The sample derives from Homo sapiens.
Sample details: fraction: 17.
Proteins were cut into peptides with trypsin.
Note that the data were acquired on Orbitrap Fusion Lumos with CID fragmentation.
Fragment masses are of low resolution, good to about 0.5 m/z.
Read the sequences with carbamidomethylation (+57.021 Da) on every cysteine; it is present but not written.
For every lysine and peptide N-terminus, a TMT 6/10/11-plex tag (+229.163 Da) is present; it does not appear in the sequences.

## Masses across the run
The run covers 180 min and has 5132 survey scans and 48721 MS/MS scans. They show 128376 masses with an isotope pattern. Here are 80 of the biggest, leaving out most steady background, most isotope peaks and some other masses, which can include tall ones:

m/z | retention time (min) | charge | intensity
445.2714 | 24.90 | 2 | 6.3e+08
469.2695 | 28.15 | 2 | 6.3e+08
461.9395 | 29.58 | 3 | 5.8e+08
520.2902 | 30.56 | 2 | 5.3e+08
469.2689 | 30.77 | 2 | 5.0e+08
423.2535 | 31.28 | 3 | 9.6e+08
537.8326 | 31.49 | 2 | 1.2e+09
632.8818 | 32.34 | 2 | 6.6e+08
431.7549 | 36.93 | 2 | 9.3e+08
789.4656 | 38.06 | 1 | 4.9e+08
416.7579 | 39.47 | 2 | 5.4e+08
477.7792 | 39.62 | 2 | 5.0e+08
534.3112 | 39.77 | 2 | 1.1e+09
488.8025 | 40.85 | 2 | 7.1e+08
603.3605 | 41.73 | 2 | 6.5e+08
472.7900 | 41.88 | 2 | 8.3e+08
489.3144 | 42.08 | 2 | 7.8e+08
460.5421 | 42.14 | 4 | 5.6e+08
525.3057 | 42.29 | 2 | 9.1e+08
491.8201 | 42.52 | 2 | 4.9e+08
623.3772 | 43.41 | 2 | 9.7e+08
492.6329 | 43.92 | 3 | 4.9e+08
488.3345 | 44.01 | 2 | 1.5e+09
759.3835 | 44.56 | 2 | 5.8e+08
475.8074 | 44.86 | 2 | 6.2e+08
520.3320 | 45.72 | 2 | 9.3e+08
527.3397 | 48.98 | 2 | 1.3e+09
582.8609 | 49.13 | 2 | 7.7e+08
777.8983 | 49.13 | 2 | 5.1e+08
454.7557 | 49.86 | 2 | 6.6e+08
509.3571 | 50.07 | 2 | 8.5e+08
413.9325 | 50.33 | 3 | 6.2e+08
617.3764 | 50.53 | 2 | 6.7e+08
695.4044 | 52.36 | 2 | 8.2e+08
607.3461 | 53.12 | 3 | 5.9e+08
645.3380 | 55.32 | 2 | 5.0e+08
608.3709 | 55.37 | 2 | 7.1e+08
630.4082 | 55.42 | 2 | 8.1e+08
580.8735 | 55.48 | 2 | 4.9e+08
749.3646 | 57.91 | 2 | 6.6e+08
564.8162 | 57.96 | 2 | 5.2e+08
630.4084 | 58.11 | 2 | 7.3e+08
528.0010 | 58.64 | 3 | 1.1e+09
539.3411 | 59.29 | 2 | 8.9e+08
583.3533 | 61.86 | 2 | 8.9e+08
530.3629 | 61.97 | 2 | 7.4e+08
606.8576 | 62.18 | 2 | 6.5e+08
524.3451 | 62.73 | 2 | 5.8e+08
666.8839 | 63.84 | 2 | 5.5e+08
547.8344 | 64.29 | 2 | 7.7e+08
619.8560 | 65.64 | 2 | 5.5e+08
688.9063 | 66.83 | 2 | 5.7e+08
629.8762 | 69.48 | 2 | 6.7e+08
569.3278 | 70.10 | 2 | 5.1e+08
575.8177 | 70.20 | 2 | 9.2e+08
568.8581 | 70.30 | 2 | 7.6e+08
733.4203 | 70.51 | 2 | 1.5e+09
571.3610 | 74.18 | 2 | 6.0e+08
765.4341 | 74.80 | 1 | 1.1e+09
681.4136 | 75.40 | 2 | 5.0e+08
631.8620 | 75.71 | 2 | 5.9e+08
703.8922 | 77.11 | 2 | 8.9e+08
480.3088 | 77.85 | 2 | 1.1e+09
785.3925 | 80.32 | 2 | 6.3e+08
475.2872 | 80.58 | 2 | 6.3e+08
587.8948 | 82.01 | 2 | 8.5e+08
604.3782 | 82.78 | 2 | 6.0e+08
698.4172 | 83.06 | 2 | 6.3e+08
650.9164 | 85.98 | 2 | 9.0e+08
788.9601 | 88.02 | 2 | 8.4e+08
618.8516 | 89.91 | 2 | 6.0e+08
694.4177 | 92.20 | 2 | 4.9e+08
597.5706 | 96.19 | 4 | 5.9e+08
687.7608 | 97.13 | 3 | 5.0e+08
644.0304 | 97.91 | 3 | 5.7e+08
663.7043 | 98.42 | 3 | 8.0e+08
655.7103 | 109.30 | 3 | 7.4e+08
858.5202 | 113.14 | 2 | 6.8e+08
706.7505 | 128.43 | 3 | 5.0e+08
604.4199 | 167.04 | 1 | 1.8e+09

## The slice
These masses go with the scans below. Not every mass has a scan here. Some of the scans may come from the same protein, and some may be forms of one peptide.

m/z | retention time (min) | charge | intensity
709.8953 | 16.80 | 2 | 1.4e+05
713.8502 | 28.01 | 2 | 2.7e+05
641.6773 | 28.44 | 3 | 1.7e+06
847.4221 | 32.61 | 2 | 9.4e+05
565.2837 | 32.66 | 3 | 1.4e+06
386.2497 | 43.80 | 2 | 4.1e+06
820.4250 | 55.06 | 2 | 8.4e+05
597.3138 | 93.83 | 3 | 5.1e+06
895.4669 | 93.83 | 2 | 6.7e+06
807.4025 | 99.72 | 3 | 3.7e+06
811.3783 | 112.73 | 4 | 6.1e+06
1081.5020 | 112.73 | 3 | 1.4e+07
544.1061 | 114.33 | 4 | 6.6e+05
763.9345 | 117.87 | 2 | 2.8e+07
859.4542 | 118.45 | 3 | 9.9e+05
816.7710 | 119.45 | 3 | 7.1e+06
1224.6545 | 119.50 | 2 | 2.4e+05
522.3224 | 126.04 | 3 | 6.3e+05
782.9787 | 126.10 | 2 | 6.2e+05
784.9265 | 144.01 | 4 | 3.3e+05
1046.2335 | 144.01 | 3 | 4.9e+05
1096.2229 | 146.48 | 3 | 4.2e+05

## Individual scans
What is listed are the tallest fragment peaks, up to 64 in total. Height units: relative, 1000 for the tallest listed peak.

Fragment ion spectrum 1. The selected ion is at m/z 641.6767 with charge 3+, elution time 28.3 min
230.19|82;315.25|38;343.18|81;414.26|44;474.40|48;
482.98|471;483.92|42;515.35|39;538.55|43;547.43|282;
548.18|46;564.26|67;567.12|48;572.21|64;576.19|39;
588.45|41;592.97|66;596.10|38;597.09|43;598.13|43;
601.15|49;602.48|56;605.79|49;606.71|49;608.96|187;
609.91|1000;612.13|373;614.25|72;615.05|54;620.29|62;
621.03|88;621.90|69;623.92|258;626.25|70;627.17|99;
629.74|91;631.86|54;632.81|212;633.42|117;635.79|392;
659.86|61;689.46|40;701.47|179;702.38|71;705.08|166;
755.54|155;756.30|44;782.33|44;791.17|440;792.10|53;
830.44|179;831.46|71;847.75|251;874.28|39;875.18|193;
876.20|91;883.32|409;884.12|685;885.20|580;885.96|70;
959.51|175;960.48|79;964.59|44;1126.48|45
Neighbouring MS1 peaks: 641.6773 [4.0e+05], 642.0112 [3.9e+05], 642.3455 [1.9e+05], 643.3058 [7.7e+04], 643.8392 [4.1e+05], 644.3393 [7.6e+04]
Candidates:
1. LATGEEEGGGSSSKR, near certain
Source protein: Tyrosine-protein kinase ABL1 (ABL1, P00519)
Annotation:
230.19|82 ?;315.25|38 a1+;343.18|81 b1+;414.26|44 b2+;474.40|48 ?;
482.98|471 y8++;483.92|42 ?;515.35|39 ?;538.55|43 ?;547.43|282 y9++;
548.18|46 ?;564.26|67 ?;567.12|48 ?;572.21|64 ?;576.19|39 ?;
588.45|41 ?;592.97|66 ?;596.10|38 ?;597.09|43 ?;598.13|43 ?;
601.15|49 ?;602.48|56 ?;605.79|49 ?;606.71|49 ?;608.96|187 ?;
609.91|1000 ?;612.13|373 y10++;614.25|72 ?;615.05|54 ?;620.29|62 ?;
621.03|88 ?;621.90|69 ?;623.92|258 ?;626.25|70 ?;627.17|99 ?;
629.74|91 ?;631.86|54 ?;632.81|212 ?;633.42|117 ?;635.79|392 parent-H2O+++;
659.86|61 ?;689.46|40 y4-NH3+;701.47|179 b5+;702.38|71 b5+ isotope;705.08|166 y12++;
755.54|155 y13++;756.30|44 ?;782.33|44 ?;791.17|440 y14++;792.10|53 ?;
830.44|179 b6+;831.46|71 b6+ isotope;847.75|251 ?;874.28|39 ?;875.18|193 b14++;
876.20|91 ?;883.32|409 ?;884.12|685 ?;885.20|580 ?;885.96|70 ?;
959.51|175 b7+;960.48|79 b7+ isotope;964.59|44 y8+;1126.48|45 ?

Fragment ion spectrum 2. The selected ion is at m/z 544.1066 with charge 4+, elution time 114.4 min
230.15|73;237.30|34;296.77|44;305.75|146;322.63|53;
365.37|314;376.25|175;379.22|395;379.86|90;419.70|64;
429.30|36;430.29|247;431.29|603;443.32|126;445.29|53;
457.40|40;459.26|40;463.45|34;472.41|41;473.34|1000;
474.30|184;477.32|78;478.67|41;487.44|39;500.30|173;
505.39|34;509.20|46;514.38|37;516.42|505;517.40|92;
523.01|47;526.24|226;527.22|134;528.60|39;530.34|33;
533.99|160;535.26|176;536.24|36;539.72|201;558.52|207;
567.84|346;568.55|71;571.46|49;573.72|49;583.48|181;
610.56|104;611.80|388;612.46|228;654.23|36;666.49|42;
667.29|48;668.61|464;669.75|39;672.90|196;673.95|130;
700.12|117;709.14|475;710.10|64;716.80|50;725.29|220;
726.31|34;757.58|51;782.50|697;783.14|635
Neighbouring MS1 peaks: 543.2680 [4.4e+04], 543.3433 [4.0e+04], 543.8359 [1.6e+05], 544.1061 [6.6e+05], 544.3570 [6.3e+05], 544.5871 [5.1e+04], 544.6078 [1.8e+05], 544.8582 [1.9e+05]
Candidates:
1. KGIPVLVGLLDHPK, near certain
Source protein: Catenin delta-1 (CTNND1, O60716)
Annotation:
230.15|73 ?;237.30|34 ?;296.77|44 ?;305.75|146 y3++;322.63|53 ?;
365.37|314 ?;376.25|175 y1+;379.22|395 b3++;379.86|90 ?;419.70|64 ?;
429.30|36 ?;430.29|247 ?;431.29|603 ?;443.32|126 ?;445.29|53 ?;
457.40|40 ?;459.26|40 ?;463.45|34 ?;472.41|41 ?;473.34|1000 y2+;
474.30|184 y2+ isotope;477.32|78 ?;478.67|41 ?;487.44|39 ?;500.30|173 ?;
505.39|34 ?;509.20|46 ?;514.38|37 ?;516.42|505 ?;517.40|92 ?;
523.01|47 ?;526.24|226 ?;527.22|134 ?;528.60|39 ?;530.34|33 ?;
533.99|160 b6++;535.26|176 ?;536.24|36 ?;539.72|201 parent-H2O++++;558.52|207 ?;
567.84|346 b12+++;568.55|71 ?;571.46|49 ?;573.72|49 ?;583.48|181 b7++;
610.56|104 y3+;611.80|388 b8++;612.46|228 ?;654.23|36 ?;666.49|42 ?;
667.29|48 ?;668.61|464 b9++;669.75|39 ?;672.90|196 ?;673.95|130 ?;
700.12|117 y11-H2O++;709.14|475 y11++;710.10|64 ?;716.80|50 ?;725.29|220 y4+ or b10++;
726.31|34 ?;757.58|51 b3+;782.50|697 b11++;783.14|635 ?

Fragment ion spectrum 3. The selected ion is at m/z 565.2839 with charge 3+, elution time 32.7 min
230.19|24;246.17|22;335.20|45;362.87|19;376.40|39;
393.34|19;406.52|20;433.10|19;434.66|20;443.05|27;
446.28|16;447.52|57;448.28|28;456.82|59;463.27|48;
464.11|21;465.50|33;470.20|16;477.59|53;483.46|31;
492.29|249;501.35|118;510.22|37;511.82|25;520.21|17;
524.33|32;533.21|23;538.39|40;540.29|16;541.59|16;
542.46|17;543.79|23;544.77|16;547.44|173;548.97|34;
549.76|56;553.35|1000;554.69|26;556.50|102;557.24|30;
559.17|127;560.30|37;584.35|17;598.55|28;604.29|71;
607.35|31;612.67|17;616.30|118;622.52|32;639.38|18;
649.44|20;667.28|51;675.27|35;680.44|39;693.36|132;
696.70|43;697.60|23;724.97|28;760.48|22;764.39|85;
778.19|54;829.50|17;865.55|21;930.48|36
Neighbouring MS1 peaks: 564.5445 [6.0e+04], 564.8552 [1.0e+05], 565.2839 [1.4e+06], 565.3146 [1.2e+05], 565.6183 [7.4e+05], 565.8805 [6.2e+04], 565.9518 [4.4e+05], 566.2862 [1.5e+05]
Candidates:
1. LGPSTGSTAETQCR, very likely
Source protein: Zinc finger CCCH domain-containing protein 13 (ZC3H13, Q5T200)
Annotation:
230.19|24 ?;246.17|22 ?;335.20|45 y2+;362.87|19 ?;376.40|39 ?;
393.34|19 ?;406.52|20 ?;433.10|19 ?;434.66|20 ?;443.05|27 ?;
446.28|16 ?;447.52|57 ?;448.28|28 ?;456.82|59 ?;463.27|48 y3+;
464.11|21 ?;465.50|33 ?;470.20|16 ?;477.59|53 ?;483.46|31 ?;
492.29|249 b9-H2O++;501.35|118 b9++;510.22|37 ?;511.82|25 ?;520.21|17 ?;
524.33|32 ?;533.21|23 ?;538.39|40 ?;540.29|16 ?;541.59|16 ?;
542.46|17 ?;543.79|23 ?;544.77|16 ?;547.44|173 ?;548.97|34 ?;
549.76|56 ?;553.35|1000 ?;554.69|26 ?;556.50|102 ?;557.24|30 ?;
559.17|127 ?;560.30|37 ?;584.35|17 ?;598.55|28 ?;604.29|71 ?;
607.35|31 ?;612.67|17 ?;616.30|118 b11++;622.52|32 ?;639.38|18 ?;
649.44|20 ?;667.28|51 ?;675.27|35 ?;680.44|39 b12++;693.36|132 y5+;
696.70|43 ?;697.60|23 ?;724.97|28 ?;760.48|22 b13++;764.39|85 y6+;
778.19|54 ?;829.50|17 b7+;865.55|21 y7+;930.48|36 b8+

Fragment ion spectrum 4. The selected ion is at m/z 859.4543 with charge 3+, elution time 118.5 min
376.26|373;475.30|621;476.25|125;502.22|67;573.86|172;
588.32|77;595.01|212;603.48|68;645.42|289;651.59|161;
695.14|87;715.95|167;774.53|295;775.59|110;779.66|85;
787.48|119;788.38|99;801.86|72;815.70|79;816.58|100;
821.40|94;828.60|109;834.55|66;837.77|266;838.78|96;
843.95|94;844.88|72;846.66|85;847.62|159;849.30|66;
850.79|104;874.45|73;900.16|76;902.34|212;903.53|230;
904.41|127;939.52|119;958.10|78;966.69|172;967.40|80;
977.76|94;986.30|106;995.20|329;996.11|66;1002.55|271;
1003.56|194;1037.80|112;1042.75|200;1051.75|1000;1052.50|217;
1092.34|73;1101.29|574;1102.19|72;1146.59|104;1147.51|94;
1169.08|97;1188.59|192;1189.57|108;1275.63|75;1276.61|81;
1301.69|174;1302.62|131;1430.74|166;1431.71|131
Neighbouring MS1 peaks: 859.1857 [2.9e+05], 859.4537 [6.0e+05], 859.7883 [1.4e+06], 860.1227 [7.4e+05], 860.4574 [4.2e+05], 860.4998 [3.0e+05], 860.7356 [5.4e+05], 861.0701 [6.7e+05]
Candidates:
1. LLDSESQWLEN[Deamidated]GAEEGIVK, very likely
Source protein: Palmitoyltransferase ZDHHC20 (ZDHHC20, Q5W0Z9)
Annotation:
376.26|373 y1+;475.30|621 y2+;476.25|125 y2+ isotope;502.22|67 ?;573.86|172 y9++;
588.32|77 y3+;595.01|212 ?;603.48|68 ?;645.42|289 y4+;651.59|161 b9++;
695.14|87 y11++;715.95|167 b10++;774.53|295 y5+;775.59|110 y5+ isotope;779.66|85 ?;
787.48|119 b5+;788.38|99 ?;801.86|72 b12++;815.70|79 ?;816.58|100 ?;
821.40|94 ?;828.60|109 b13-H2O++;834.55|66 ?;837.77|266 ?;838.78|96 ?;
843.95|94 ?;844.88|72 ?;846.66|85 ?;847.62|159 ?;849.30|66 ?;
850.79|104 ?;874.45|73 b6+;900.16|76 ?;902.34|212 ?;903.53|230 y6+;
904.41|127 y6+ isotope;939.52|119 ?;958.10|78 ?;966.69|172 b15++;967.40|80 ?;
977.76|94 ?;986.30|106 ?;995.20|329 b16++;996.11|66 ?;1002.55|271 b7+;
1003.56|194 ?;1037.80|112 ?;1042.75|200 b17-H2O++;1051.75|1000 b17++;1052.50|217 ?;
1092.34|73 ?;1101.29|574 b18++;1102.19|72 ?;1146.59|104 y9+;1147.51|94 y9+ isotope;
1169.08|97 ?;1188.59|192 b8+;1189.57|108 b8+ isotope;1275.63|75 y10+;1276.61|81 ?;
1301.69|174 b9+;1302.62|131 b9+ isotope;1430.74|166 b10+;1431.71|131 b10+ isotope

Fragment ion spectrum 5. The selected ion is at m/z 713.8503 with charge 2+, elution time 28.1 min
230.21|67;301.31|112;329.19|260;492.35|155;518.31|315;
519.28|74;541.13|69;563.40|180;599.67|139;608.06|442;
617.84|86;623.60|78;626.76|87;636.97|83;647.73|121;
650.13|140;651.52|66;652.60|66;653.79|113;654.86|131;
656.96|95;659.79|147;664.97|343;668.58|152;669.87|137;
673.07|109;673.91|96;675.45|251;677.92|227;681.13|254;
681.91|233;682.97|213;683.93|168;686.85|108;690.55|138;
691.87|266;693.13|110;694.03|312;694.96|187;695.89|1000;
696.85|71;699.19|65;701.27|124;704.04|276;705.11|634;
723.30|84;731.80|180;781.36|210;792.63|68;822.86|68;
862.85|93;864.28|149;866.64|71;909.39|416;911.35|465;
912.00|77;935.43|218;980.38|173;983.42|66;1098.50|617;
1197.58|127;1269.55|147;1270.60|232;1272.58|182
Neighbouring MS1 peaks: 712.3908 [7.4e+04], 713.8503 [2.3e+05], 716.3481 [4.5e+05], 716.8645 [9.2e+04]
Candidates:
1. VYACGEATNGR, near certain
Source protein: E3 ubiquitin-protein ligase HERC2 (HERC2, O95714)
Annotation:
230.21|67 ?;301.31|112 a1+;329.19|260 b1+;492.35|155 b2+;518.31|315 y5+;
519.28|74 y5+ isotope;541.13|69 ?;563.40|180 b3+;599.67|139 ?;608.06|442 ?;
617.84|86 ?;623.60|78 ?;626.76|87 ?;636.97|83 ?;647.73|121 ?;
650.13|140 ?;651.52|66 ?;652.60|66 ?;653.79|113 ?;654.86|131 ?;
656.96|95 ?;659.79|147 ?;664.97|343 ?;668.58|152 ?;669.87|137 ?;
673.07|109 ?;673.91|96 ?;675.45|251 ?;677.92|227 ?;681.13|254 ?;
681.91|233 ?;682.97|213 ?;683.93|168 ?;686.85|108 ?;690.55|138 ?;
691.87|266 ?;693.13|110 ?;694.03|312 ?;694.96|187 ?;695.89|1000 ?;
696.85|71 ?;699.19|65 ?;701.27|124 ?;704.04|276 ?;705.11|634 parent-H2O++;
723.30|84 b4+;731.80|180 ?;781.36|210 ?;792.63|68 ?;822.86|68 ?;
862.85|93 ?;864.28|149 y8+;866.64|71 ?;909.39|416 b6+;911.35|465 ?;
912.00|77 ?;935.43|218 y9+;980.38|173 b7+;983.42|66 ?;1098.50|617 y10+;
1197.58|127 ?;1269.55|147 ?;1270.60|232 ?;1272.58|182 ?

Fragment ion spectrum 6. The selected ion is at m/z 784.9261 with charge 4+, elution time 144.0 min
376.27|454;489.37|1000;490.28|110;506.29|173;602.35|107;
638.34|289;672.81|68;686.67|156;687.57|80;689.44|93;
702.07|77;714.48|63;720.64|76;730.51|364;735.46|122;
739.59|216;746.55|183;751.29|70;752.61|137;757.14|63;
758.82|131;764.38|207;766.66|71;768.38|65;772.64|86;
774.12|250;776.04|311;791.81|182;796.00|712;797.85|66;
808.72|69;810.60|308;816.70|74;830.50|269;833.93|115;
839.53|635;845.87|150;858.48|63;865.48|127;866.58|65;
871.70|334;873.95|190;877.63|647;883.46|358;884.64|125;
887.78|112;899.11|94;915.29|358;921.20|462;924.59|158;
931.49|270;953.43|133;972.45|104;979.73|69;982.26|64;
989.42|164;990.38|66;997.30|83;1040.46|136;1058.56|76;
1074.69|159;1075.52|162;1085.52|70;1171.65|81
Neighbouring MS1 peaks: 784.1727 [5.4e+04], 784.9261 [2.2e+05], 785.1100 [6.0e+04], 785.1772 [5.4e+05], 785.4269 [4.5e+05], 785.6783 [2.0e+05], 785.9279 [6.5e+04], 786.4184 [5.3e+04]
Candidates:
1. LYPGESIGQTSDISSPELMGVGSLLK, near certain
Source protein: E3 ubiquitin-protein ligase HERC2 (HERC2, O95714)
Annotation:
376.27|454 y1+;489.37|1000 y2+;490.28|110 y2+ isotope;506.29|173 b2+;602.35|107 y3+;
638.34|289 y10++ or b10++;672.81|68 ?;686.67|156 ?;687.57|80 ?;689.44|93 y4+;
702.07|77 ?;714.48|63 ?;720.64|76 ?;730.51|364 y12++;735.46|122 ?;
739.59|216 ?;746.55|183 y5+;751.29|70 ?;752.61|137 ?;757.14|63 ?;
758.82|131 ?;764.38|207 ?;766.66|71 ?;768.38|65 ?;772.64|86 ?;
774.12|250 y13++;776.04|311 ?;791.81|182 ?;796.00|712 b13++;797.85|66 ?;
808.72|69 ?;810.60|308 ?;816.70|74 ?;830.50|269 y14++ or b14-H2O++;833.93|115 ?;
839.53|635 b14++;845.87|150 ?;858.48|63 b6-H2O+;865.48|127 ?;866.58|65 ?;
871.70|334 ?;873.95|190 b15-H2O++;877.63|647 ?;883.46|358 ?;884.64|125 ?;
887.78|112 ?;899.11|94 ?;915.29|358 ?;921.20|462 ?;924.59|158 ?;
931.49|270 y16++ or b16++;953.43|133 ?;972.45|104 ?;979.73|69 ?;982.26|64 y17++;
989.42|164 b7+;990.38|66 b7+ isotope;997.30|83 ?;1040.46|136 ?;1058.56|76 ?;
1074.69|159 y19++;1075.52|162 ?;1085.52|70 ?;1171.65|81 ?

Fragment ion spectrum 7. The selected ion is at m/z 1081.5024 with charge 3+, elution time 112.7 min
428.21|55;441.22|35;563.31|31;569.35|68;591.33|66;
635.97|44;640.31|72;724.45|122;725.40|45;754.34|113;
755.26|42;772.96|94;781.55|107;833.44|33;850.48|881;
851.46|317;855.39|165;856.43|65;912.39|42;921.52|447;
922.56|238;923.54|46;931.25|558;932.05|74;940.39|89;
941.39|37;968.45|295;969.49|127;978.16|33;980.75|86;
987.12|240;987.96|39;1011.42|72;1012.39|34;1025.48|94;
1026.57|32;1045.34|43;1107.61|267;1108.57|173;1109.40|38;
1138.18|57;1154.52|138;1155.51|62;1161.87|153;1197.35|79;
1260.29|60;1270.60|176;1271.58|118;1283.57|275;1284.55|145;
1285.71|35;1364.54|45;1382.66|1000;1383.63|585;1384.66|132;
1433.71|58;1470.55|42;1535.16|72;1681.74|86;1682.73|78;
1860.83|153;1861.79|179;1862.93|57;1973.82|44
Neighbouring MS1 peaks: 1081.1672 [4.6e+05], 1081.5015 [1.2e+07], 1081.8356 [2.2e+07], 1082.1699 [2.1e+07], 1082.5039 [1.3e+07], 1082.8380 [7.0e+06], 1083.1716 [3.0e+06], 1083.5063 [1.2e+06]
Candidates:
1. SYEDMIGEEVPSDQYYWAPLAQHER, near certain
Source protein: Catenin delta-1 (CTNND1, O60716)
Annotation:
428.21|55 b5++;441.22|35 y3+;563.31|31 ?;569.35|68 y4+;591.33|66 b3-H2O+;
635.97|44 y10++;640.31|72 y5+;724.45|122 b4+;725.40|45 b4+ isotope;754.34|113 ?;
755.26|42 ?;772.96|94 ?;781.55|107 y12++;833.44|33 y7-NH3+;850.48|881 y7+;
851.46|317 y7+ isotope;855.39|165 b5+;856.43|65 b5+ isotope;912.39|42 ?;921.52|447 y8+;
922.56|238 y8+ isotope;923.54|46 ?;931.25|558 y15++;932.05|74 ?;940.39|89 a6+;
941.39|37 ?;968.45|295 b6+;969.49|127 b6+ isotope;978.16|33 b15-H2O++;980.75|86 y16++;
987.12|240 b15++;987.96|39 ?;1011.42|72 ?;1012.39|34 ?;1025.48|94 b7+;
1026.57|32 b7+ isotope;1045.34|43 ?;1107.61|267 y9+;1108.57|173 y9+ isotope;1109.40|38 ?;
1138.18|57 y19++;1154.52|138 b8+;1155.51|62 b8+ isotope;1161.87|153 b17++;1197.35|79 ?;
1260.29|60 y21++;1270.60|176 y10+;1271.58|118 y10+ isotope;1283.57|275 b9+;1284.55|145 b9+ isotope;
1285.71|35 ?;1364.54|45 ?;1382.66|1000 b10+;1383.63|585 b10+ isotope;1384.66|132 ?;
1433.71|58 y11+;1470.55|42 ?;1535.16|72 ?;1681.74|86 b13+;1682.73|78 b13+ isotope;
1860.83|153 y15+;1861.79|179 y15+ isotope;1862.93|57 ?;1973.82|44 ?

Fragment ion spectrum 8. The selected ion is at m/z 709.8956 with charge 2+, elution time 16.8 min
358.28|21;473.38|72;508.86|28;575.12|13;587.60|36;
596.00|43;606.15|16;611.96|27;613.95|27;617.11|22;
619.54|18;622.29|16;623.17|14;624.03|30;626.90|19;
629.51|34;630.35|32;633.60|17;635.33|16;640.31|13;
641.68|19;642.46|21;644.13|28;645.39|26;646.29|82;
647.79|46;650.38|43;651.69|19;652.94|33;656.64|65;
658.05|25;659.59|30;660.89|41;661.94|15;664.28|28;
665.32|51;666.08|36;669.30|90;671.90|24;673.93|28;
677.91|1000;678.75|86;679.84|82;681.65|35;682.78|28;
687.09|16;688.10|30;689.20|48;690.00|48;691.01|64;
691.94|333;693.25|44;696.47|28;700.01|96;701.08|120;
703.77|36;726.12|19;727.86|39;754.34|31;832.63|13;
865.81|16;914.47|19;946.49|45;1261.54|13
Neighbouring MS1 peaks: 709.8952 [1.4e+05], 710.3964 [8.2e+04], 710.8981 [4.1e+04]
Candidates:
1. QM[Oxidation]AQQNPK, very likely
Source protein: Transcription factor SOX-15 (SOX15, O60248)
Annotation:
358.28|21 ?;473.38|72 y2+;508.86|28 ?;575.12|13 ?;587.60|36 y3+;
596.00|43 ?;606.15|16 ?;611.96|27 ?;613.95|27 ?;617.11|22 ?;
619.54|18 ?;622.29|16 ?;623.17|14 ?;624.03|30 ?;626.90|19 ?;
629.51|34 ?;630.35|32 ?;633.60|17 ?;635.33|16 ?;640.31|13 ?;
641.68|19 ?;642.46|21 ?;644.13|28 ?;645.39|26 ?;646.29|82 ?;
647.79|46 ?;650.38|43 ?;651.69|19 ?;652.94|33 ?;656.64|65 ?;
658.05|25 ?;659.59|30 ?;660.89|41 ?;661.94|15 ?;664.28|28 ?;
665.32|51 ?;666.08|36 ?;669.30|90 ?;671.90|24 ?;673.93|28 ?;
677.91|1000 ?;678.75|86 ?;679.84|82 ?;681.65|35 ?;682.78|28 ?;
687.09|16 ?;688.10|30 ?;689.20|48 ?;690.00|48 ?;691.01|64 ?;
691.94|333 ?;693.25|44 ?;696.47|28 ?;700.01|96 ?;701.08|120 parent-H2O++;
703.77|36 ?;726.12|19 ?;727.86|39 ?;754.34|31 ?;832.63|13 ?;
865.81|16 ?;914.47|19 ?;946.49|45 b6+;1261.54|13 ?

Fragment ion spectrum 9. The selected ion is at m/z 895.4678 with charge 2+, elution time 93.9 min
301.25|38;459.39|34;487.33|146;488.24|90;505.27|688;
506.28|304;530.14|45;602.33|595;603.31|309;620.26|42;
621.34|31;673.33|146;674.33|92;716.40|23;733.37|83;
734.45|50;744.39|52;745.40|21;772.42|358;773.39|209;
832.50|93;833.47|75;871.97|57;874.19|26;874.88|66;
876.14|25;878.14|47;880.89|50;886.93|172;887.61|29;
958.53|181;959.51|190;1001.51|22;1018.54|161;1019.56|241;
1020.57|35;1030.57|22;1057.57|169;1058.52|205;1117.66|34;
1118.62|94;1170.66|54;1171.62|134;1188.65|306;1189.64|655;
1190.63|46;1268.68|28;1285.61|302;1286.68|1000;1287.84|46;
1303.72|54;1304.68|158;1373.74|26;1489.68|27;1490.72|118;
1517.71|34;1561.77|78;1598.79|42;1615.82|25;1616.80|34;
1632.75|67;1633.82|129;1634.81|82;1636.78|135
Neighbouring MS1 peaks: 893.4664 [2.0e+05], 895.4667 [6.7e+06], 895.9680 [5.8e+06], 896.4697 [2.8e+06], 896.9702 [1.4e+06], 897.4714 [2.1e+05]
Candidates:
1. AGEDAVWVLDSGSVR, near certain
Source protein: Sulfhydryl oxidase 2 (QSOX2, Q6ZRP7)
Annotation:
301.25|38 b1+;459.39|34 a3+;487.33|146 b3+;488.24|90 ?;505.27|688 y5+;
506.28|304 y5+ isotope;530.14|45 ?;602.33|595 b4+;603.31|309 b4+ isotope;620.26|42 y6+;
621.34|31 ?;673.33|146 b5+;674.33|92 ?;716.40|23 y7-NH3+;733.37|83 y7+;
734.45|50 y7+ isotope;744.39|52 a6+;745.40|21 ?;772.42|358 b6+;773.39|209 b6+ isotope;
832.50|93 y8+;833.47|75 ?;871.97|57 ?;874.19|26 ?;874.88|66 ?;
876.14|25 ?;878.14|47 ?;880.89|50 ?;886.93|172 ?;887.61|29 ?;
958.53|181 b7+;959.51|190 ?;1001.51|22 y9-NH3+;1018.54|161 y9+;1019.56|241 ?;
1020.57|35 ?;1030.57|22 ?;1057.57|169 b8+;1058.52|205 ?;1117.66|34 y10+;
1118.62|94 ?;1170.66|54 ?;1171.62|134 y11-NH3+;1188.65|306 y11+;1189.64|655 ?;
1190.63|46 ?;1268.68|28 b10-NH3+;1285.61|302 b10+;1286.68|1000 y12-NH3+;1287.84|46 y12-NH3+ isotope;
1303.72|54 y12+;1304.68|158 ?;1373.74|26 ?;1489.68|27 y14+;1490.72|118 ?;
1517.71|34 ?;1561.77|78 ?;1598.79|42 b14-NH3+;1615.82|25 b14+;1616.80|34 ?;
1632.75|67 ?;1633.82|129 ?;1634.81|82 ?;1636.78|135 ?

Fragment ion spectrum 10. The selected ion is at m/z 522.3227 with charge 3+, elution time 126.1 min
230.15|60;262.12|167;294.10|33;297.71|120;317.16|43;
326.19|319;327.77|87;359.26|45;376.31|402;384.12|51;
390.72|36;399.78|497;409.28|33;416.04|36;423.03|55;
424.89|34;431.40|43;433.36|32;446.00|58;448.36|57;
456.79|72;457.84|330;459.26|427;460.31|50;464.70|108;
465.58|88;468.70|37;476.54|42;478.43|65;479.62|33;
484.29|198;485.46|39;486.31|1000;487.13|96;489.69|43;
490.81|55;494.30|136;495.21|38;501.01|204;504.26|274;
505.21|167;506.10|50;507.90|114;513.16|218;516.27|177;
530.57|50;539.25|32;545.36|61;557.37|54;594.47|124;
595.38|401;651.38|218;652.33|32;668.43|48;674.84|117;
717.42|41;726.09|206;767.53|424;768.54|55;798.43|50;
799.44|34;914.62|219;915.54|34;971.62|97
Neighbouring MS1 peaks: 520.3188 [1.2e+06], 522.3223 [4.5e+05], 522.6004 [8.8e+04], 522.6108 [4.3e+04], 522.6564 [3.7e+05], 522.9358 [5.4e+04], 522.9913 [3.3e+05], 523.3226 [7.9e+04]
Candidates:
1. LTLPLFGAM[Oxidation]K, near certain
Source protein: Kanadaptin (SLC4A1AP, Q9BWU0)
Annotation:
230.15|60 ?;262.12|167 y2++;294.10|33 ?;297.71|120 y3++;317.16|43 ?;
326.19|319 y4++;327.77|87 b4++;359.26|45 y1-NH3+;376.31|402 y1+;384.12|51 ?;
390.72|36 ?;399.78|497 y5++;409.28|33 ?;416.04|36 ?;423.03|55 ?;
424.89|34 ?;431.40|43 ?;433.36|32 ?;446.00|58 ?;448.36|57 ?;
456.79|72 ?;457.84|330 b6++;459.26|427 ?;460.31|50 ?;464.70|108 ?;
465.58|88 ?;468.70|37 ?;476.54|42 ?;478.43|65 ?;479.62|33 ?;
484.29|198 ?;485.46|39 ?;486.31|1000 b7++;487.13|96 ?;489.69|43 ?;
490.81|55 ?;494.30|136 ?;495.21|38 ?;501.01|204 ?;504.26|274 ?;
505.21|167 ?;506.10|50 ?;507.90|114 ?;513.16|218 ?;516.27|177 ?;
530.57|50 ?;539.25|32 ?;545.36|61 ?;557.37|54 b3+;594.47|124 y3+;
595.38|401 b9++;651.38|218 y4+;652.33|32 y4+ isotope;668.43|48 ?;674.84|117 ?;
717.42|41 ?;726.09|206 ?;767.53|424 b5+;768.54|55 b5+ isotope;798.43|50 y5+;
799.44|34 ?;914.62|219 b6+;915.54|34 b6+ isotope;971.62|97 b7+

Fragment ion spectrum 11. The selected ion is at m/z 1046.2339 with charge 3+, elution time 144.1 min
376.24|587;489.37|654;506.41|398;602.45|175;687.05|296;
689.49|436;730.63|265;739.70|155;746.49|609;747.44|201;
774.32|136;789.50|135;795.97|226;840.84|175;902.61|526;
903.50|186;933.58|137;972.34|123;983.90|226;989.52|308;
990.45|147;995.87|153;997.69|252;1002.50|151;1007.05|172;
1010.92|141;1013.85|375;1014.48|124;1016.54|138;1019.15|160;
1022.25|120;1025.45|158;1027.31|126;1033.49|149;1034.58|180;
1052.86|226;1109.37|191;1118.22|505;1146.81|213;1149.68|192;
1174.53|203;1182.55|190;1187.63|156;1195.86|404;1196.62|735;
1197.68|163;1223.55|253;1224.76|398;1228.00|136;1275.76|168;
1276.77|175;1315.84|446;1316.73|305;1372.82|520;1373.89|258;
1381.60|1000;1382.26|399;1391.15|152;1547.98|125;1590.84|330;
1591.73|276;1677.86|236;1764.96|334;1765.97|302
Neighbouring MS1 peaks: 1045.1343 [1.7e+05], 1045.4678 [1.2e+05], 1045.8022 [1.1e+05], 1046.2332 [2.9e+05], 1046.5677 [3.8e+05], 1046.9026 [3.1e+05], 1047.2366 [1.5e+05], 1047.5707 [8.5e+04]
Same neutral mass as scan 6, at another charge and at about the same time. The peaks in common include scan 6's b13++, y1+, y2+, y3+, y4+, y5+, y12++ and y13++.
Candidates:
1. LYPGESIGQTSDISSPELMGVGSLLK, near certain
Source protein: E3 ubiquitin-protein ligase HERC2 (HERC2, O95714)
Annotation:
376.24|587 y1+;489.37|654 y2+;506.41|398 b2+;602.45|175 y3+;687.05|296 y11++;
689.49|436 y4+;730.63|265 y12++;739.70|155 ?;746.49|609 y5+;747.44|201 y5+ isotope;
774.32|136 y13++;789.50|135 b5+;795.97|226 b13++;840.84|175 ?;902.61|526 y7+;
903.50|186 y7+ isotope;933.58|137 ?;972.34|123 ?;983.90|226 ?;989.52|308 b7+;
990.45|147 b7+ isotope;995.87|153 b17++;997.69|252 ?;1002.50|151 ?;1007.05|172 ?;
1010.92|141 ?;1013.85|375 ?;1014.48|124 ?;1016.54|138 y8-NH3+;1019.15|160 ?;
1022.25|120 ?;1025.45|158 ?;1027.31|126 ?;1033.49|149 y8+;1034.58|180 ?;
1052.86|226 b18++;1109.37|191 ?;1118.22|505 b19++;1146.81|213 y9+ or b20++;1149.68|192 ?;
1174.53|203 y21++ or b9+;1182.55|190 ?;1187.63|156 ?;1195.86|404 b21++;1196.62|735 ?;
1197.68|163 ?;1223.55|253 ?;1224.76|398 b22++;1228.00|136 ?;1275.76|168 y10+;
1276.77|175 ?;1315.84|446 b24-H2O++;1316.73|305 ?;1372.82|520 y11+;1373.89|258 y11+ isotope;
1381.60|1000 b25++;1382.26|399 ?;1391.15|152 ?;1547.98|125 ?;1590.84|330 b13+;
1591.73|276 b13+ isotope;1677.86|236 b14+;1764.96|334 b15+;1765.97|302 b15+ isotope

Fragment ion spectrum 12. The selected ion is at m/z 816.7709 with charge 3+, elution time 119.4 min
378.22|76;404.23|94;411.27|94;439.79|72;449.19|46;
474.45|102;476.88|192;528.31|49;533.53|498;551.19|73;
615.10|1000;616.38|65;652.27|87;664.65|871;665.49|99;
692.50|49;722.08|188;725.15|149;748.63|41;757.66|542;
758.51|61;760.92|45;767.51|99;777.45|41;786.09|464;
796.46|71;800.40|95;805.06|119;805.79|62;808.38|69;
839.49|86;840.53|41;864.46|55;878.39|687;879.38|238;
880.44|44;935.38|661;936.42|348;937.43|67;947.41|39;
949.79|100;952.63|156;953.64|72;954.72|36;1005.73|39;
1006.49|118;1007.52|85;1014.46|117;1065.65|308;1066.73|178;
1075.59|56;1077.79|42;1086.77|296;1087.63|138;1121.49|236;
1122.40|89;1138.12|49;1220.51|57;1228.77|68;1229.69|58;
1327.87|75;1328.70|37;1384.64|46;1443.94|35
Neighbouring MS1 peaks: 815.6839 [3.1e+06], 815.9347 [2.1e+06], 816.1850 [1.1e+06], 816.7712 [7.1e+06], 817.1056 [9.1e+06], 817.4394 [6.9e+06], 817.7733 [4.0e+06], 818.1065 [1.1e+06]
Candidates:
1. IGQPTLLLYVDAGPETM[Oxidation]TQR, near certain
Source protein: Adenylate kinase isoenzyme 1 (AK1, P00568)
Annotation:
378.22|76 ?;404.23|94 y3+;411.27|94 ?;439.79|72 y7++;449.19|46 ?;
474.45|102 ?;476.88|192 b7++;528.31|49 b3+;533.53|498 b8++;551.19|73 y4+;
615.10|1000 b9++;616.38|65 ?;652.27|87 y5+;664.65|871 b10++;665.49|99 ?;
692.50|49 y12++;722.08|188 b11++;725.15|149 ?;748.63|41 ?;757.66|542 b12++;
758.51|61 ?;760.92|45 ?;767.51|99 ?;777.45|41 ?;786.09|464 b13++;
796.46|71 y14-H2O++;800.40|95 ?;805.06|119 ?;805.79|62 ?;808.38|69 ?;
839.49|86 b6+;840.53|41 b6+ isotope;864.46|55 ?;878.39|687 y7+;879.38|238 y7+ isotope;
880.44|44 ?;935.38|661 y8+;936.42|348 y8+ isotope;937.43|67 ?;947.41|39 ?;
949.79|100 b16++;952.63|156 b7+;953.64|72 b7+ isotope;954.72|36 ?;1005.73|39 ?;
1006.49|118 y9+;1007.52|85 y9+ isotope;1014.46|117 ?;1065.65|308 b8+;1066.73|178 b8+ isotope;
1075.59|56 ?;1077.79|42 ?;1086.77|296 ?;1087.63|138 ?;1121.49|236 y10+;
1122.40|89 y10+ isotope;1138.12|49 ?;1220.51|57 y11+;1228.77|68 b9+;1229.69|58 b9+ isotope;
1327.87|75 b10+;1328.70|37 b10+ isotope;1384.64|46 ?;1443.94|35 ?

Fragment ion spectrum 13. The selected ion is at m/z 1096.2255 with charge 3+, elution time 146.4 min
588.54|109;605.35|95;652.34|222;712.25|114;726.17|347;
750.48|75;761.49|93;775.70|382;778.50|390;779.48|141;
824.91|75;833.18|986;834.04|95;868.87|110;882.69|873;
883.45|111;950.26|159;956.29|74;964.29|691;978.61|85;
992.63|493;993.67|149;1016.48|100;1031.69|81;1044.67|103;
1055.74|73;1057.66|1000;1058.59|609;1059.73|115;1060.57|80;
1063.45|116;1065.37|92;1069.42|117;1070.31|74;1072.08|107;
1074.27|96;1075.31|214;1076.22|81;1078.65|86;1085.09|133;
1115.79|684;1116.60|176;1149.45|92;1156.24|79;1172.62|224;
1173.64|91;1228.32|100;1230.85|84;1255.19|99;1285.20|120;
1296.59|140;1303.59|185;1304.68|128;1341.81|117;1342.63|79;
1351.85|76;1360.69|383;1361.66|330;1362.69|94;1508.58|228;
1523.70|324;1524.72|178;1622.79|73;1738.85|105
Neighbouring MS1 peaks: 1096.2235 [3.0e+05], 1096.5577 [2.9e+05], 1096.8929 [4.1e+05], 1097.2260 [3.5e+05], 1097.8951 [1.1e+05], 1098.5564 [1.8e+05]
Candidates:
1. QLGLHPNWQFVDVYGMDPELLSM[Oxidation]VPR, very likely
Source protein: Ubiquitin carboxyl-terminal hydrolase isozyme L3 (UCHL3, P15374)
Annotation:
588.54|109 b8++;605.35|95 y5+;652.34|222 b9++ or y11++;712.25|114 ?;726.17|347 b10++;
750.48|75 a5+;761.49|93 b5-NH3+;775.70|382 b11++;778.50|390 b5+;779.48|141 b5+ isotope;
824.91|75 ?;833.18|986 b12++;834.04|95 ?;868.87|110 ?;882.69|873 b13++;
883.45|111 ?;950.26|159 ?;956.29|74 ?;964.29|691 b14++;978.61|85 ?;
992.63|493 y17++ or b15++;993.67|149 ?;1016.48|100 ?;1031.69|81 ?;1044.67|103 ?;
1055.74|73 ?;1057.66|1000 y9+;1058.59|609 y9+ isotope;1059.73|115 ?;1060.57|80 ?;
1063.45|116 ?;1065.37|92 ?;1069.42|117 ?;1070.31|74 ?;1072.08|107 ?;
1074.27|96 ?;1075.31|214 ?;1076.22|81 ?;1078.65|86 ?;1085.09|133 ?;
1115.79|684 b17++;1116.60|176 ?;1149.45|92 y19++;1156.24|79 ?;1172.62|224 y10+;
1173.64|91 y10+ isotope;1228.32|100 ?;1230.85|84 ?;1255.19|99 y21++;1285.20|120 b20++;
1296.59|140 ?;1303.59|185 y11+;1304.68|128 y11+ isotope;1341.81|117 b21++;1342.63|79 ?;
1351.85|76 ?;1360.69|383 y12+;1361.66|330 y12+ isotope;1362.69|94 ?;1508.58|228 b24++;
1523.70|324 y13+;1524.72|178 y13+ isotope;1622.79|73 y14+;1738.85|105 ?

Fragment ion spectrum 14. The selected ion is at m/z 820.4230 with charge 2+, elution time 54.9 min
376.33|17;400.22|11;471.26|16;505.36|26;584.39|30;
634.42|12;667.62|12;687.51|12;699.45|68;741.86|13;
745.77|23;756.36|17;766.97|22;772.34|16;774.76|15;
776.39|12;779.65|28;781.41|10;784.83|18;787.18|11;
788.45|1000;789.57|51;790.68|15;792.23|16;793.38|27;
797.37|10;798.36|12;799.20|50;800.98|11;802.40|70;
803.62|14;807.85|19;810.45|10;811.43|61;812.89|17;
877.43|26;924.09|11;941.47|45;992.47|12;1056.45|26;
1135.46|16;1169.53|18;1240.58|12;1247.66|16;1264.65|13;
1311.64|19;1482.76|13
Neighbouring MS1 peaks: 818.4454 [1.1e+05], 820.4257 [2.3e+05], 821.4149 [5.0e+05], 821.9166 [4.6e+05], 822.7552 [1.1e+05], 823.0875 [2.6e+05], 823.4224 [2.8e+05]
Candidates:
1. VAALDCM[Oxidation]EEK, near certain
Source protein: Sulfhydryl oxidase 2 (QSOX2, Q6ZRP7)
Annotation:
376.33|17 y1+;400.22|11 ?;471.26|16 ?;505.36|26 y2+;584.39|30 b4+;
634.42|12 y3+;667.62|12 ?;687.51|12 ?;699.45|68 b5+;741.86|13 ?;
745.77|23 ?;756.36|17 ?;766.97|22 ?;772.34|16 ?;774.76|15 ?;
776.39|12 ?;779.65|28 ?;781.41|10 y4+;784.83|18 ?;787.18|11 ?;
788.45|1000 ?;789.57|51 ?;790.68|15 ?;792.23|16 ?;793.38|27 ?;
797.37|10 ?;798.36|12 ?;799.20|50 ?;800.98|11 ?;802.40|70 ?;
803.62|14 ?;807.85|19 ?;810.45|10 ?;811.43|61 parent-H2O++;812.89|17 ?;
877.43|26 ?;924.09|11 ?;941.47|45 y5+;992.47|12 ?;1056.45|26 y6+;
1135.46|16 ?;1169.53|18 ?;1240.58|12 ?;1247.66|16 ?;1264.65|13 ?;
1311.64|19 ?;1482.76|13 ?

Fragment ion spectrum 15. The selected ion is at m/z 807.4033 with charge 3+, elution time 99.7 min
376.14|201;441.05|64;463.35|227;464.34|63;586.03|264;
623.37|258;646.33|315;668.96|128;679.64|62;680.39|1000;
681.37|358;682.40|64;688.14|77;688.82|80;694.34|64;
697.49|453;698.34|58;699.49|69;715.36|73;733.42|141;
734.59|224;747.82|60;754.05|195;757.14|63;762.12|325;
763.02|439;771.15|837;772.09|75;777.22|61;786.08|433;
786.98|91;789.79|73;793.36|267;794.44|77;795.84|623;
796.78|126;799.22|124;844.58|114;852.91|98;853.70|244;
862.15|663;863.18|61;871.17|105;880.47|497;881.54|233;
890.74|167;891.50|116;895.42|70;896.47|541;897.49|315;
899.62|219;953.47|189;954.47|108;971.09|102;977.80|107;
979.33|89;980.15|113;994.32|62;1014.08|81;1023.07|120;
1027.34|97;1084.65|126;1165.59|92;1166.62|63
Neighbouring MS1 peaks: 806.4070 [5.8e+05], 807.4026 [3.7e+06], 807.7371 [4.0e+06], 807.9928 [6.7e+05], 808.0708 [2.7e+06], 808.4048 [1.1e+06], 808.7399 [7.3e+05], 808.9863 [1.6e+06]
Candidates:
1. APTFSYGPDGNGFSLGCSK, near certain
Source protein: Palmitoyltransferase ZDHHC20 (ZDHHC20, Q5W0Z9)
Annotation:
376.14|201 y1+;441.05|64 ?;463.35|227 y2+;464.34|63 y2+ isotope;586.03|264 ?;
623.37|258 y3+;646.33|315 b4+;668.96|128 b11++;679.64|62 ?;680.39|1000 y4+;
681.37|358 y4+ isotope;682.40|64 ?;688.14|77 ?;688.82|80 ?;694.34|64 ?;
697.49|453 b12++;698.34|58 ?;699.49|69 ?;715.36|73 b5-H2O+;733.42|141 b5+;
734.59|224 y12++;747.82|60 ?;754.05|195 y13-H2O++;757.14|63 ?;762.12|325 ?;
763.02|439 y13++;771.15|837 b13++;772.09|75 ?;777.22|61 ?;786.08|433 ?;
786.98|91 ?;789.79|73 ?;793.36|267 y5+;794.44|77 y5+ isotope;795.84|623 ?;
796.78|126 ?;799.22|124 ?;844.58|114 y14++;852.91|98 ?;853.70|244 ?;
862.15|663 b15-H2O++;863.18|61 ?;871.17|105 b15++;880.47|497 y6+;881.54|233 y6+ isotope;
890.74|167 ?;891.50|116 ?;895.42|70 ?;896.47|541 b6+;897.49|315 b6+ isotope;
899.62|219 b16++;953.47|189 b7+;954.47|108 b7+ isotope;971.09|102 ?;977.80|107 ?;
979.33|89 b17++;980.15|113 ?;994.32|62 ?;1014.08|81 b18-H2O++;1023.07|120 b18++;
1027.34|97 ?;1084.65|126 y8+;1165.59|92 b9+;1166.62|63 b9+ isotope

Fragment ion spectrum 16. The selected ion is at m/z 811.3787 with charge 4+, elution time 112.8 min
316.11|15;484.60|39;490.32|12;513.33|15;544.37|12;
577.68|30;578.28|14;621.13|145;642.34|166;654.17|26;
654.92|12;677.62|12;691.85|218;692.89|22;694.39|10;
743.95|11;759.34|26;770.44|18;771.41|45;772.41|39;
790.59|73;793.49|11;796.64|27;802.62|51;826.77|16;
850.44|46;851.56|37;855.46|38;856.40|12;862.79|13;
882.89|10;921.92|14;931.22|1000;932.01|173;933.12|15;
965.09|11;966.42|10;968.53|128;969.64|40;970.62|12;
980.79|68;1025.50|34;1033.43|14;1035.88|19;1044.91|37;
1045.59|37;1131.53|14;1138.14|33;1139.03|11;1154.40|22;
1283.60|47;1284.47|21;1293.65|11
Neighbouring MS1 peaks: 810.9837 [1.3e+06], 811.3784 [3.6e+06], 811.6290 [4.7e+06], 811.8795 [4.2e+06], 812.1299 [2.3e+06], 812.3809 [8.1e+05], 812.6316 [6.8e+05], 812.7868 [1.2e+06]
The same neutral mass as scan 7, at another charge and at about the same time. Recurring here: that scan's b6+, b7+, b8+, b9+, y7+, y15++, y16++ and y19++.
Candidates:
1. SYEDMIGEEVPSDQYYWAPLAQHER, very likely
Source protein: Catenin delta-1 (CTNND1, O60716)
Annotation:
316.11|15 ?;484.60|39 ?;490.32|12 ?;513.33|15 ?;544.37|12 ?;
577.68|30 ?;578.28|14 ?;621.13|145 y15+++;642.34|166 b9++;654.17|26 y16+++;
654.92|12 ?;677.62|12 ?;691.85|218 b10++;692.89|22 ?;694.39|10 ?;
743.95|11 ?;759.34|26 ?;770.44|18 ?;771.41|45 ?;772.41|39 ?;
790.59|73 ?;793.49|11 ?;796.64|27 ?;802.62|51 ?;826.77|16 ?;
850.44|46 y7+;851.56|37 ?;855.46|38 b5+;856.40|12 b5+ isotope;862.79|13 ?;
882.89|10 ?;921.92|14 ?;931.22|1000 y15++;932.01|173 ?;933.12|15 ?;
965.09|11 ?;966.42|10 ?;968.53|128 b6+;969.64|40 b6+ isotope;970.62|12 ?;
980.79|68 y16++;1025.50|34 b7+;1033.43|14 ?;1035.88|19 ?;1044.91|37 y17++;
1045.59|37 ?;1131.53|14 ?;1138.14|33 y19++;1139.03|11 ?;1154.40|22 b8+;
1283.60|47 b9+;1284.47|21 b9+ isotope;1293.65|11 ?

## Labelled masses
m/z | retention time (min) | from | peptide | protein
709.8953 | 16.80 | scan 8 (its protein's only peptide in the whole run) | QM[Oxidation]AQQNPK | SOX15 (rests on one peptide)
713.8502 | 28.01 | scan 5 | VYACGEATNGR | HERC2
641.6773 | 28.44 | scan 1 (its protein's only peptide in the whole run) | LATGEEEGGGSSSKR | ABL1 (rests on one peptide)
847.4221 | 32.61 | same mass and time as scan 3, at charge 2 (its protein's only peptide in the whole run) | LGPSTGSTAETQCR | ZC3H13 (rests on one peptide)
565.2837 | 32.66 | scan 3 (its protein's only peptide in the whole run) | LGPSTGSTAETQCR | ZC3H13 (rests on one peptide)
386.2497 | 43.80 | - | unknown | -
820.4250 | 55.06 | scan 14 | VAALDCM[Oxidation]EEK | QSOX2
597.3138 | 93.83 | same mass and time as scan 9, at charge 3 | AGEDAVWVLDSGSVR | QSOX2
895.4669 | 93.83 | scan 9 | AGEDAVWVLDSGSVR | QSOX2
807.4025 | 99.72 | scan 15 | APTFSYGPDGNGFSLGCSK | ZDHHC20
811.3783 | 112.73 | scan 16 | SYEDMIGEEVPSDQYYWAPLAQHER | CTNND1
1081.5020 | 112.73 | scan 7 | SYEDMIGEEVPSDQYYWAPLAQHER | CTNND1
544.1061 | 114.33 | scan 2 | KGIPVLVGLLDHPK | CTNND1
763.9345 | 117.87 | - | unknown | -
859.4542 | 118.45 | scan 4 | LLDSESQWLEN[Deamidated]GAEEGIVK | ZDHHC20
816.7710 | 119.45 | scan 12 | IGQPTLLLYVDAGPETM[Oxidation]TQR | AK1
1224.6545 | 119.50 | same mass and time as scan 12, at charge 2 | IGQPTLLLYVDAGPETM[Oxidation]TQR | AK1
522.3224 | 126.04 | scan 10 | LTLPLFGAM[Oxidation]K | SLC4A1AP
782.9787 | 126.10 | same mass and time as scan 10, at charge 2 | LTLPLFGAM[Oxidation]K | SLC4A1AP
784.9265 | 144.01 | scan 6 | LYPGESIGQTSDISSPELMGVGSLLK | HERC2
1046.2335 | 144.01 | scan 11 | LYPGESIGQTSDISSPELMGVGSLLK | HERC2
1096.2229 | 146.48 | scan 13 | QLGLHPNWQFVDVYGMDPELLSM[Oxidation]VPR | UCHL3

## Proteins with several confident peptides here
- Scans 2, 7 and 16: 2 peptides of Catenin delta-1 (CTNND1, O60716). These scans cover residues 320-344 and 408-421 of its 968 residues.
- Scans 4 and 15: 2 peptides of Palmitoyltransferase ZDHHC20 (ZDHHC20, Q5W0Z9). These scans cover residues 247-265 and 334-352 of its 365 residues.
- Scans 5, 6 and 11: 2 peptides of E3 ubiquitin-protein ligase HERC2 (HERC2, O95714). These scans cover residues 1065-1090 and 3013-3023 of its 4834 residues.
- Scans 9 and 14: 2 peptides of Sulfhydryl oxidase 2 (QSOX2, Q6ZRP7). These scans cover residues 58-72 and 117-126 of its 698 residues.